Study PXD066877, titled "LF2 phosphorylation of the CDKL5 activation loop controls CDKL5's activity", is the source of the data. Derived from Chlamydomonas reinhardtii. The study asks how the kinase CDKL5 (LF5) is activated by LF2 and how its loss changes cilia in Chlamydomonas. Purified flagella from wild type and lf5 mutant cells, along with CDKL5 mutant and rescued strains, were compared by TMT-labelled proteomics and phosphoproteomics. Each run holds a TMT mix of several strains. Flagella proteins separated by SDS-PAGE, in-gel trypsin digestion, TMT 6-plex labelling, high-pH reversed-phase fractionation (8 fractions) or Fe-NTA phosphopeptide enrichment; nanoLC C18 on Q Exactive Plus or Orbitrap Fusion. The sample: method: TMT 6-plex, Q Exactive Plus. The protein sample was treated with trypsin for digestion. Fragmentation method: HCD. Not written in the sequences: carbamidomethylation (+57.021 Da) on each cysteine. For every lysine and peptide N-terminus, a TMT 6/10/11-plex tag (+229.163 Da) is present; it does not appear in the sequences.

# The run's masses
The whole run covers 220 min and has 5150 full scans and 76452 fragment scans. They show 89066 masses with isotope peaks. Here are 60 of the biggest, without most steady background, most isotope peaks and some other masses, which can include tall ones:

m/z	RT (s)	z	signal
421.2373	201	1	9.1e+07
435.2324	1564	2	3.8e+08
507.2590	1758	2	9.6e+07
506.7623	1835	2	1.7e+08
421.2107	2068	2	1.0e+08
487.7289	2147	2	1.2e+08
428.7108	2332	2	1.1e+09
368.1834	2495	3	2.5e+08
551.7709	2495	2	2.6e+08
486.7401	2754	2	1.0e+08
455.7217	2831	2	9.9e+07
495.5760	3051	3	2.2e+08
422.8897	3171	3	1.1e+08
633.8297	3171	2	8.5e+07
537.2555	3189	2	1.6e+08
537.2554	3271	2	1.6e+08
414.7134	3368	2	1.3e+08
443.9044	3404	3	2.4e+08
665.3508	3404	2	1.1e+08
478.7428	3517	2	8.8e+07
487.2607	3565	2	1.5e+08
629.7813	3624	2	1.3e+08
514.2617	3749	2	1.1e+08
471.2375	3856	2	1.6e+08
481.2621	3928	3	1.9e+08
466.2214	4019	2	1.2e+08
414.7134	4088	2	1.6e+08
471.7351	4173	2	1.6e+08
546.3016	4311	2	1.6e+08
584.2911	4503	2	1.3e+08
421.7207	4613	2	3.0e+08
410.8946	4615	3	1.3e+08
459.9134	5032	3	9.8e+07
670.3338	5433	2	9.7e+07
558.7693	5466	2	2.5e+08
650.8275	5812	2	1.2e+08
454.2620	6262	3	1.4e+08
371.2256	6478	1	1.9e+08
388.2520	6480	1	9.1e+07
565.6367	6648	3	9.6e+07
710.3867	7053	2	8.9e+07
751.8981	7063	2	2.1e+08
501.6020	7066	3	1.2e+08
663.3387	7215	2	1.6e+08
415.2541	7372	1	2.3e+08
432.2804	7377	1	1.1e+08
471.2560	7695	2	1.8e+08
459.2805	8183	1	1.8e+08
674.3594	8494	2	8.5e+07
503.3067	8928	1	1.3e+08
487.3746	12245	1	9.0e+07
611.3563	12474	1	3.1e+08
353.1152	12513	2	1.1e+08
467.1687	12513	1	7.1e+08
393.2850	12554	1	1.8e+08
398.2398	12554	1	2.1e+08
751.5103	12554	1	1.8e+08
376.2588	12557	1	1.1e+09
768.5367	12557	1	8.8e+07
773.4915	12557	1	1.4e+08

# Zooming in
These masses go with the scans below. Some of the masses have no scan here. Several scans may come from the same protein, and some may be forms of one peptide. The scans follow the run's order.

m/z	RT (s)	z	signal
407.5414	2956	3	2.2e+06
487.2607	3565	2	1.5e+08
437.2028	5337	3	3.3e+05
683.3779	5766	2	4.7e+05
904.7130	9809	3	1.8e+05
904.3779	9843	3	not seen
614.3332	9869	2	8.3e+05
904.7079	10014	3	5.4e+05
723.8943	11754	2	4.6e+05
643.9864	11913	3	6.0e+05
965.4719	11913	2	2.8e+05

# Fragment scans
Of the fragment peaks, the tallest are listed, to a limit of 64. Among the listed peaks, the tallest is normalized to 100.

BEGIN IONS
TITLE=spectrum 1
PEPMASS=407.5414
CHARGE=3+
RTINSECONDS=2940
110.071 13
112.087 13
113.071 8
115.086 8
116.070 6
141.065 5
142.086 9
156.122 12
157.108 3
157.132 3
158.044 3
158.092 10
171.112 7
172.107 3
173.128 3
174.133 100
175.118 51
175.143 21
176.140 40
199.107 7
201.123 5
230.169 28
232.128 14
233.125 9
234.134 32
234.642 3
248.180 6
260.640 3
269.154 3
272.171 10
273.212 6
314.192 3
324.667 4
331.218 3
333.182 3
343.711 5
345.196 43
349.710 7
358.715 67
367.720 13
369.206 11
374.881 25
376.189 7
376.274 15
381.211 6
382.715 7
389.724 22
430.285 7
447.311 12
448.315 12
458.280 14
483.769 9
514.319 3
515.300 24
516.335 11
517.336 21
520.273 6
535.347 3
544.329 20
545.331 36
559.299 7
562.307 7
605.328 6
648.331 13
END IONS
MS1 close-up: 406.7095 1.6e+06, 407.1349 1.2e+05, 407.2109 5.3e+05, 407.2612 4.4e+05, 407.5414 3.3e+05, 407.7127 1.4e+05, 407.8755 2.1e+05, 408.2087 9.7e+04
Fragment ions:
* 175.118 = y1 +R
* 331.218 = y2 +R
* 234.642 = y3^2 +H
* 345.196 = b1 +D
* 458.280 = b2 +L
* 515.300 = b3 +G
* 157.108 = y1-18
* 158.092 = y1-17
* 314.192 = y2-17
* 269.154 = y4-98^2
* 333.182 = y6-98^2
* 389.724 = y7-98^2
* 430.285 = a2
* 374.881 = p-98^3
* 110.071 = imm H
* 112.087 = imm R-17
* 230.169 = whole tag
Rank 1: DLGAS[+79.9663]HRR
Estimated confidence: high
Runners-up: none in contention

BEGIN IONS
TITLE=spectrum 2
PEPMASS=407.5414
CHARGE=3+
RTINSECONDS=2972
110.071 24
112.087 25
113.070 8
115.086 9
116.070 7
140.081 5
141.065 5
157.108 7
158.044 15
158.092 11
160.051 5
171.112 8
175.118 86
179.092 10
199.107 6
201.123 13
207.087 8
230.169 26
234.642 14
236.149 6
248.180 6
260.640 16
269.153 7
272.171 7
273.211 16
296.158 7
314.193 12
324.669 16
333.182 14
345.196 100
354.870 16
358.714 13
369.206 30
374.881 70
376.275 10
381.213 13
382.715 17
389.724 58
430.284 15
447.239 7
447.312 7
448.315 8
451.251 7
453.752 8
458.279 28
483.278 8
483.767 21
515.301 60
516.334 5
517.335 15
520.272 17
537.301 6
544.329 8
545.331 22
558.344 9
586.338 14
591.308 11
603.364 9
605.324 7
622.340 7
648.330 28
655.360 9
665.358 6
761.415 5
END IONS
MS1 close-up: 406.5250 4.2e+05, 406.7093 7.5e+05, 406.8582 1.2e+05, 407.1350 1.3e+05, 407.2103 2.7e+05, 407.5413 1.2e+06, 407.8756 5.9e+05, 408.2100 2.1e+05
Same precursor as scan 1. Shared peaks include scan 1's b1, b2, b3, y1 and y3^2.
Fragment ions:
* 175.118 = y1 +R
* 234.642 = y3^2 +HR
* 345.196 = b1 +D
* 458.279 = b2 +L
* 515.301 = b3 +G
* 586.338 = b4 +A
* 157.108 = y1-18
* 158.092 = y1-17
* 314.193 = y2-17
* 451.251 = y3-17
* 537.301 = y4-98
* 269.153 = y4-98^2
* 665.358 = y6-98
* 333.182 = y6-98^2
* 389.724 = y7-98^2
* 655.360 = b5-98
* 430.284 = a2
* 558.344 = a4
* 374.881 = p-98^3
* 171.112 = internal LG
* 110.071 = imm H
* 112.087 = imm R-17
* 230.169 = whole tag
Rank 1: DLGAS[+79.9663]HRR
Estimated confidence: high
Runners-up: none in contention

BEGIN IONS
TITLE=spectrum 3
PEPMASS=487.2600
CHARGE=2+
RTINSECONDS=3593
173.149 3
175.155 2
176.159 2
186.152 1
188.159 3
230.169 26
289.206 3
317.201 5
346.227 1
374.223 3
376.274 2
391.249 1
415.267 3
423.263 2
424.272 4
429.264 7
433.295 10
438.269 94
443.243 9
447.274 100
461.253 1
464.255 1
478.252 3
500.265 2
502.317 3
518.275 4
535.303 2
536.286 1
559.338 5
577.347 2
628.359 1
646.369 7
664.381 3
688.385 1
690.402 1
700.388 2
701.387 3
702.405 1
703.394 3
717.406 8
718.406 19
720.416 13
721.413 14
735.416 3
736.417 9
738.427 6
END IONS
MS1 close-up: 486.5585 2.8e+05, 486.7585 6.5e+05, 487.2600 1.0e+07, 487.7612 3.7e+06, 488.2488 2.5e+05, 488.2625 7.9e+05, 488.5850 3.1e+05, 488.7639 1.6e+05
Fragment ions: -
Rank 1: unidentified

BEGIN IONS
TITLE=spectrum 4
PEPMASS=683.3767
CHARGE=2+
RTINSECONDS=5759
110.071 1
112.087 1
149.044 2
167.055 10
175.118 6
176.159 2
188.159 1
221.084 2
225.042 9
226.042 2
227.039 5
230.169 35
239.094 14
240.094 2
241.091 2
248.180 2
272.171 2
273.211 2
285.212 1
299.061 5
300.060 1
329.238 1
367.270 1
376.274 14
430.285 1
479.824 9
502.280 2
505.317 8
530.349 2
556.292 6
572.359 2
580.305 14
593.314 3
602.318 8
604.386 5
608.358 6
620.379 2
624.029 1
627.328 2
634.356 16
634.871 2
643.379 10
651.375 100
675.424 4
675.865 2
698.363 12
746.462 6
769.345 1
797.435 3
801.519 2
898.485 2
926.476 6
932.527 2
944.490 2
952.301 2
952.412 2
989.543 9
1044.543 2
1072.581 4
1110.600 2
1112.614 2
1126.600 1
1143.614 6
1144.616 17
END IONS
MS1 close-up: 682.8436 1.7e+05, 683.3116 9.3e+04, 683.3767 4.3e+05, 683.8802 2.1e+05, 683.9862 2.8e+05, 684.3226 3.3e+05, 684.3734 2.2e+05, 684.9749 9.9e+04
Fragment ions:
* 376.274 = y1 +K
* 505.317 = y2 +E
* 604.386 = y3 +V
* 675.424 = y4 +A
* 746.462 = y5 +A
* 932.527 = y7 +GE
* 989.543 = y8 +G
* 556.292 = b4-64
* 627.328 = b5-64
* 698.363 = b6-64
* 797.435 = b7-64
* 926.476 = b8-64
* 651.375 = p-64^2
* 230.169 = whole tag
Rank 1: M[+15.9949]GGEAAVEK
Estimated confidence: high
Runners-up: none in contention

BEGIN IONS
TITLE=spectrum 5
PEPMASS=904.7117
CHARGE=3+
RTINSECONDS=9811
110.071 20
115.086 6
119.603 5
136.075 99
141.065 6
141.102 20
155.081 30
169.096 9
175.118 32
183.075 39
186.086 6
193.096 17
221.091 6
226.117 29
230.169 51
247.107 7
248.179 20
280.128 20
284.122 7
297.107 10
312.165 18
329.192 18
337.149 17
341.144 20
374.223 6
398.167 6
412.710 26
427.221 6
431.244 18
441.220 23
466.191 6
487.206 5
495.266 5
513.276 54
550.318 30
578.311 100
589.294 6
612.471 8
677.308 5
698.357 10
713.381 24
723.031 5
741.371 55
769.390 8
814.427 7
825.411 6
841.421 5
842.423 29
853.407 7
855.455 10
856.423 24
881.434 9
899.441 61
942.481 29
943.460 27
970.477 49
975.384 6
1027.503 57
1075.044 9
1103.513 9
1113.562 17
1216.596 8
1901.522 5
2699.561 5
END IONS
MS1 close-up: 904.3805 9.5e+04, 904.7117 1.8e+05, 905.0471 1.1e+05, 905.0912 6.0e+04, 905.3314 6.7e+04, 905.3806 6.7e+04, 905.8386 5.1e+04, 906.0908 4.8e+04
Fragment ions:
* 297.107 = y2 +YD
* 975.384 = y11
* 374.223 = b2 +GS
* 431.244 = b3 +G
* 578.311 = b4 +F
* 741.371 = b5 +Y
* 842.423 = b6 +T
* 899.441 = b7 +G
* 970.477 = b8 +A
* 1027.503 = b9 +G
* 881.434 = b7-18
* 550.318 = a4
* 713.381 = a5
* 814.427 = a6
* 942.481 = a8
* 186.086 = internal GAG
* 226.117 = internal AGP
* 341.144 = internal PAGD
* 110.071 = imm H
* 136.075 = imm Y
* 230.169 = whole tag
Rank 1: GSGFYTGAGPAGDTS[+79.9663]TGGGHAANGGYD picked at isotope +1
Estimated confidence: very low
Runners-up: GSGFYTGAGPAGDTST[+79.9663]GGGHAANGGYD picked at isotope +1 - very low; GSGFYTGAGPAGDT[+79.9663]STGGGHAANGGYD picked at isotope +1 - very low

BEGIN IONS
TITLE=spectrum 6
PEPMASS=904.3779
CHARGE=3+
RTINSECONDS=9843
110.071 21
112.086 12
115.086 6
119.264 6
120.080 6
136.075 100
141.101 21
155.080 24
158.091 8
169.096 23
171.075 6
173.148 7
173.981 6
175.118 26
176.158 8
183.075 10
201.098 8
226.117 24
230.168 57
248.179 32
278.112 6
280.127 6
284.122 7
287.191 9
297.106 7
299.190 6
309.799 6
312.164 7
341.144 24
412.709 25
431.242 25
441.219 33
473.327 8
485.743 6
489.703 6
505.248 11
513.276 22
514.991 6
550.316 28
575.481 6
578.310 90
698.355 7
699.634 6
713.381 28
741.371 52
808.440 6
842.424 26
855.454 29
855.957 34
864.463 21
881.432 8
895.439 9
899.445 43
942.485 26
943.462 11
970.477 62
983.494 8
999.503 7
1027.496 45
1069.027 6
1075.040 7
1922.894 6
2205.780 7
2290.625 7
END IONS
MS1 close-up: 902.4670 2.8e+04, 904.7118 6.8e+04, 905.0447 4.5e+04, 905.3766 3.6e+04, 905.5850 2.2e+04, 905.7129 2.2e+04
Fragment ions:
* 297.106 = y2 +YD
* 287.191 = b1 +G
* 431.242 = b3 +SG
* 578.310 = b4 +F
* 741.371 = b5 +Y
* 842.424 = b6 +T
* 899.445 = b7 +G
* 970.477 = b8 +A
* 1027.496 = b9 +G
* 881.432 = b7-18
* 550.316 = a4
* 713.381 = a5
* 942.485 = a8
* 999.503 = a9
* 141.101 = internal PA-28
* 155.080 = internal GP
* 169.096 = internal PA
* 226.117 = internal AGP
* 278.112 = internal GGY
* 341.144 = internal PAGD
* 110.071 = imm H
* 120.080 = imm F
* 136.075 = imm Y
* 230.168 = whole tag
Rank 1: GSGFYTGAGPAGDTS[+79.9663]TGGGHAANGGYD
Estimated confidence: very low
Runners-up: GSGFYTGAGPAGDTST[+79.9663]GGGHAANGGYD - very low; GSGFYTGAGPAGDT[+79.9663]STGGGHAANGGYD - very low

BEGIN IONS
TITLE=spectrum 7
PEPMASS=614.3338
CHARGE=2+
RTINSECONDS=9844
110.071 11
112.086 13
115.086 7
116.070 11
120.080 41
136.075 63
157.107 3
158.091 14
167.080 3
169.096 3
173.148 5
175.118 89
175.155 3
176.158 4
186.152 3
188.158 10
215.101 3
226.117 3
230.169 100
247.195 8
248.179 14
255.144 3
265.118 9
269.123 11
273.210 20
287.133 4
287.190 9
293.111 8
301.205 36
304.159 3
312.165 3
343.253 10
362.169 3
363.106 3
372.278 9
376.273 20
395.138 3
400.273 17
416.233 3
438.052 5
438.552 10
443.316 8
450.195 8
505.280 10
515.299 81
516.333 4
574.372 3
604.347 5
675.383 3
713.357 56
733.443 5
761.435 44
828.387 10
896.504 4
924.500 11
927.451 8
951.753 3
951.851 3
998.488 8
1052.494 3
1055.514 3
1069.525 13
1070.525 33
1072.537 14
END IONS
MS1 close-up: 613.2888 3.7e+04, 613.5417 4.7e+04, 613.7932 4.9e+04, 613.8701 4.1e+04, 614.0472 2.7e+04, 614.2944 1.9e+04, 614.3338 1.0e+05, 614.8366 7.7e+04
Fragment ions:
* 175.118 = y1 +R
* 304.159 = y2 +E
* 713.357 = y5 +VFY
* 828.387 = y6 +D
* 927.451 = y7 +V
* 301.205 = b1 +A
* 400.273 = b2 +V
* 515.299 = b3 +D
* 761.435 = b5 +VF
* 924.500 = b6 +Y
* 157.107 = y1-18
* 158.091 = y1-17
* 287.133 = y2-17
* 450.195 = y3-17
* 273.210 = a1
* 372.278 = a2
* 733.443 = a5
* 896.504 = a6
* 215.101 = internal VD
* 265.118 = internal YE-28
* 293.111 = internal YE
* 362.169 = internal DVF
* 112.086 = imm R-17
* 120.080 = imm F
* 136.075 = imm Y
* 230.169 = whole tag
Rank 1: AVDVFYER
Estimated confidence: very high
Runners-up: none in contention

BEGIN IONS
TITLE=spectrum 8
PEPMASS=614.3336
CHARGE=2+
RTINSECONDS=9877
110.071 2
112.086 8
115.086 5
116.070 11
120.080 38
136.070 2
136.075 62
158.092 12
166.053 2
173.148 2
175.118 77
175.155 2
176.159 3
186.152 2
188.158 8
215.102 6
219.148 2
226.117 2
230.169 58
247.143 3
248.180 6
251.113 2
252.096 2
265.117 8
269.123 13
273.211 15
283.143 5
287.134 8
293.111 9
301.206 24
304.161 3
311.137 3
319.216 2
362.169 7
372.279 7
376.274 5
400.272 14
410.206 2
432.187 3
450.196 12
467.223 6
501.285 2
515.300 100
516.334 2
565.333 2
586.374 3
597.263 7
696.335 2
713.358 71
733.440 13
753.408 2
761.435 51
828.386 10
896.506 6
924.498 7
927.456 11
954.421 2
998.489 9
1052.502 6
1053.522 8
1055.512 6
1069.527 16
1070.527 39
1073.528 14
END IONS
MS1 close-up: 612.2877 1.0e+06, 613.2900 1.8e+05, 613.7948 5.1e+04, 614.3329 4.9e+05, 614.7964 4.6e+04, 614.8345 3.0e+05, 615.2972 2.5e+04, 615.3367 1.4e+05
The same precursor as scan 7. Shared peaks include scan 7's b3, b5, b6, y1, y2, y5, y6 and y7.
Fragment ions:
* 175.118 = y1 +R
* 304.161 = y2 +E
* 467.223 = y3 +Y
* 713.358 = y5 +VF
* 828.386 = y6 +D
* 927.456 = y7 +V
* 301.206 = b1 +A
* 400.272 = b2 +V
* 515.300 = b3 +D
* 761.435 = b5 +VF
* 924.498 = b6 +Y
* 158.092 = y1-17
* 287.134 = y2-17
* 450.196 = y3-17
* 597.263 = y4-17
* 696.335 = y5-17
* 273.211 = a1
* 372.279 = a2
* 733.440 = a5
* 896.506 = a6
* 215.102 = internal VD
* 219.148 = internal VF-28
* 247.143 = internal VF
* 265.117 = internal YE-28
* 283.143 = internal FY-28
* 293.111 = internal YE
* 311.137 = internal FY
* 362.169 = internal DVF
* 410.206 = internal VFY
* 112.086 = imm R-17
* 120.080 = imm F
* 136.075 = imm Y
* 230.169 = whole tag
Rank 1: AVDVFYER
Estimated confidence: very high
Runners-up: none in contention

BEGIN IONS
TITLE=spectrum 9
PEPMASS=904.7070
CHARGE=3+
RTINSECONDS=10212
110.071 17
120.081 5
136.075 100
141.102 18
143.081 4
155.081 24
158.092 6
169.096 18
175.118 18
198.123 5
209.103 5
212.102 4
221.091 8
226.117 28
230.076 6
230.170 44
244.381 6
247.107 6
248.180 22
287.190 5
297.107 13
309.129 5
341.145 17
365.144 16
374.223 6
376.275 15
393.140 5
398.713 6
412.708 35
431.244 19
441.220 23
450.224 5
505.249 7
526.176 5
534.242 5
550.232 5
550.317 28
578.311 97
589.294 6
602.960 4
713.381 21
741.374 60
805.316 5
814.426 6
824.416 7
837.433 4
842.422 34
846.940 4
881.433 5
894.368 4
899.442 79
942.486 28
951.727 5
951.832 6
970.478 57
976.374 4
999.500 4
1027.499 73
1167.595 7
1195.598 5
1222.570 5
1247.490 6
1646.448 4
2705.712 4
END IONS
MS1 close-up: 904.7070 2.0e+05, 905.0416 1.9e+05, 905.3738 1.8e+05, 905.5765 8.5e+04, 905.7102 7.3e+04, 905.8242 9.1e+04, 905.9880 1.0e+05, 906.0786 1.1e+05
Fragment ions:
* 297.107 = y2 +YD
* 526.176 = y5 +N[+0.9840]GG
* 805.316 = y8 +HAA
* 976.374 = y11 +GGG
* 287.190 = b1 +G
* 374.223 = b2 +S
* 431.244 = b3 +G
* 578.311 = b4 +F
* 741.374 = b5 +Y
* 842.422 = b6 +T
* 899.442 = b7 +G
* 970.478 = b8 +A
* 1027.499 = b9 +G
* 1195.598 = b11 +PA
* 393.140 = y4-18
* 1247.490 = y14-98
* 824.416 = b6-18
* 881.433 = b7-18
* 550.317 = a4
* 713.381 = a5
* 814.426 = a6
* 942.486 = a8
* 999.500 = a9
* 1167.595 = a11
* 141.102 = internal PA-28
* 143.081 = internal AA
* 155.081 = internal GP
* 169.096 = internal PA
* 209.103 = internal HA
* 221.091 = internal GY
* 226.117 = internal AGP
* 230.076 = internal N[+0.9840]GG
* 309.129 = internal GGGH
* 341.145 = internal PAGD
* 110.071 = imm H
* 120.081 = imm F
* 136.075 = imm Y
* 230.170 = whole tag
Rank 1: GSGFYTGAGPAGDT[+79.9663]STGGGHAAN[+0.9840]GGYD
Estimated confidence: high
Runners-up: none in contention

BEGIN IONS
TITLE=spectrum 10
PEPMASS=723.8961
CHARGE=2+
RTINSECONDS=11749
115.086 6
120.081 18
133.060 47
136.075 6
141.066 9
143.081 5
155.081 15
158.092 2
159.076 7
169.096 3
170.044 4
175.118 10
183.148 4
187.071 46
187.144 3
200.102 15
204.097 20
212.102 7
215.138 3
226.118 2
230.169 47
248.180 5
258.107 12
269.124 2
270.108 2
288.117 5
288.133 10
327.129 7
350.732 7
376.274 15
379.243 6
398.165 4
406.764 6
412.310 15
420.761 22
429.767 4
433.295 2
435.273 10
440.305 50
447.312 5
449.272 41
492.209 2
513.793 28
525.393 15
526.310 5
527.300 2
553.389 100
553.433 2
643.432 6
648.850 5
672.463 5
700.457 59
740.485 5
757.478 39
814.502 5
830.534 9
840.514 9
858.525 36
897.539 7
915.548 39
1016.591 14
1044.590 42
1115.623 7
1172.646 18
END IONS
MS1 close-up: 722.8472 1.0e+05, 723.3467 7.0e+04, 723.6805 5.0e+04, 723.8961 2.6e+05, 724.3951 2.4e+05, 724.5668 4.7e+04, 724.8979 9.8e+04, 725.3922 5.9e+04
Fragment ions:
* 133.060 = y1 +N
* 204.097 = y2 +A
* 440.305 = b2 +PL
* 553.389 = b3 +I
* 700.457 = b4 +F
* 757.478 = b5 +G
* 858.525 = b6 +T
* 915.548 = b7 +G
* 1044.590 = b8 +E
* 1115.623 = b9 +A
* 1172.646 = b10 +G
* 187.071 = y2-17
* 258.107 = y3-17
* 840.514 = b6-18
* 897.539 = b7-18
* 412.310 = a2
* 525.393 = a3
* 672.463 = a4
* 830.534 = a6
* 1016.591 = a8
* 115.086 = internal AA-28
* 141.066 = internal GT-18
* 143.081 = internal AA
* 159.076 = internal GT
* 200.102 = internal AGA
* 270.108 = internal TGE-18
* 288.117 = internal TGE
* 120.081 = imm F
* 230.169 = whole tag
Rank 1: PLIFGTGEAGAAN
Estimated confidence: very high
Runners-up: none in contention

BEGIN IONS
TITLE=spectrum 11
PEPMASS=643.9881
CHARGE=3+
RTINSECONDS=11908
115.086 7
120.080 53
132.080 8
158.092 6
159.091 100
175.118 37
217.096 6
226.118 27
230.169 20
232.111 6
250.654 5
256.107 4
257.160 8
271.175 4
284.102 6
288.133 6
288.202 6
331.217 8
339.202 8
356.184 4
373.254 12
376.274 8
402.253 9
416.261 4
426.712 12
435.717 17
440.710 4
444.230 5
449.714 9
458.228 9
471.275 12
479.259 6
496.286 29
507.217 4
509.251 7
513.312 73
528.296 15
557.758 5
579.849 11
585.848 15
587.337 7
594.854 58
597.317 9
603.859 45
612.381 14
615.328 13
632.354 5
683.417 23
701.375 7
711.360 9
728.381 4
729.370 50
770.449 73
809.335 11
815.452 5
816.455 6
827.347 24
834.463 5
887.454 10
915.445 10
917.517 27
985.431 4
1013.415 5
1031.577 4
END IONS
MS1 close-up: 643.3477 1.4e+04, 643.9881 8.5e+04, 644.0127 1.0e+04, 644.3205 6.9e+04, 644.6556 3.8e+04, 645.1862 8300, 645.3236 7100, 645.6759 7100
Fragment ions:
* 175.118 = y1 +R
* 288.202 = y2 +L
* 416.261 = y3 +Q
* 513.312 = y4 +P
* 257.160 = y4^2
* 612.381 = y5 +V
* 683.417 = y6 +A
* 770.449 = y7 +S
* 917.517 = y8 +F
* 331.217 = b1 +T
* 402.253 = b2 +A
* 827.347 = b6
* 158.092 = y1-17
* 271.175 = y2-17
* 496.286 = y4-17
* 471.275 = b3-98
* 528.296 = b4-98
* 615.328 = b5-98
* 729.370 = b6-98
* 809.335 = b6-18
* 915.445 = b7-98
* 226.118 = internal PQ
* 339.202 = internal PQL
* 120.080 = imm F
* 159.091 = imm W
* 230.169 = whole tag
Rank 1: TAS[+79.9663]GSNWFSAVPQLR
Estimated confidence: high
Runners-up: TASGS[+79.9663]NWFSAVPQLR - very low

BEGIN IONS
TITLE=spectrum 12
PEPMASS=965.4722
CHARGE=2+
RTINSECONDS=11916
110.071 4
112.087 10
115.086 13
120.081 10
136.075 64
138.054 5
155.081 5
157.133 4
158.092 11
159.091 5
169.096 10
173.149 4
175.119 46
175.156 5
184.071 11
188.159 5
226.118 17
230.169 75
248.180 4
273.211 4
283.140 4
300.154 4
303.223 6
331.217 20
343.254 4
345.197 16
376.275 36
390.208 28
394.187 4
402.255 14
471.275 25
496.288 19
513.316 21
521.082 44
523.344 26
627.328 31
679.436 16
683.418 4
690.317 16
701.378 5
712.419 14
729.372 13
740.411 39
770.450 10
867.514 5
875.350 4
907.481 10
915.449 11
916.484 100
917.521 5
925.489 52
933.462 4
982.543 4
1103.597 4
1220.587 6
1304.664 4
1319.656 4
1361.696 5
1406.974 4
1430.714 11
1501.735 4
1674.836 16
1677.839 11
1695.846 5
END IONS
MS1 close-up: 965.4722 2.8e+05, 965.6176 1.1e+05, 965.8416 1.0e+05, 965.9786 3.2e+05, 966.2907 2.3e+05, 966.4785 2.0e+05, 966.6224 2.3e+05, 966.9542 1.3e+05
The same neutral mass as scan 11, in a different charge state and at about the same time. Shared peaks include that scan's b1, b2, y1, y4, y6, y7 and y8.
Fragment ions:
* 175.119 = y1 +R
* 513.316 = y4 +PQL
* 683.418 = y6 +AV
* 770.450 = y7 +S
* 917.521 = y8 +F
* 1103.597 = y9 +W
* 1304.664 = y11 +SN
* 1361.696 = y12 +G
* 331.217 = b1 +T
* 402.255 = b2 +A
* 158.092 = y1-17
* 496.288 = y4-17
* 1430.714 = y13-98
* 471.275 = b3-98
* 729.372 = b6-98
* 915.449 = b7-98
* 1220.587 = b10-98
* 1319.656 = b11-98
* 303.223 = a1
* 916.484 = p-98^2
* 112.087 = imm R-17
* 120.081 = imm F
* 159.091 = imm W
* 230.169 = whole tag
Rank 1: TAS[+79.9663]GSNWFSAVPQLR
Estimated confidence: very high
Runners-up: none in contention

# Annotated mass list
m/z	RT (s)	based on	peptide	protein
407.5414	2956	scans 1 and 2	DLGAS[+79.9663]HRR	THB1
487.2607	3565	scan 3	unknown	-
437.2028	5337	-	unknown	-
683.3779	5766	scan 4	M[+15.9949]GGEAAVEK	THB1
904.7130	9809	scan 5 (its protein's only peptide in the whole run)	GSGFYTGAGPAGDTS[+79.9663]TGGGHAANGGYD picked at isotope +1 (site uncertain)	Ammonium transporter (Q8LRM4) (rests on one peptide)
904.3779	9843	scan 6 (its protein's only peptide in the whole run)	GSGFYTGAGPAGDTS[+79.9663]TGGGHAANGGYD (site uncertain)	Ammonium transporter (Q8LRM4) (rests on one peptide)
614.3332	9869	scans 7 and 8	AVDVFYER	THB1
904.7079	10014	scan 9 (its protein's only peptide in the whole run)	GSGFYTGAGPAGDT[+79.9663]STGGGHAAN[+0.9840]GGYD	Ammonium transporter (Q8LRM4) (rests on one peptide)
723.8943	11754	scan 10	PLIFGTGEAGAAN	THB1
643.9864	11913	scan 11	TAS[+79.9663]GSNWFSAVPQLR (site uncertain)	Uncharacterized protein (A0A2K3D767)
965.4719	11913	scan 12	TAS[+79.9663]GSNWFSAVPQLR	Uncharacterized protein (A0A2K3D767)

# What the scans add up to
- Scans 1, 2, 4, 7, 8 and 10: 4 peptides of Putative truncated hemoglobin (THB1, A8JAR4). These scans cover residues 15-31, 72-79 and 124-136 of its 136 residues.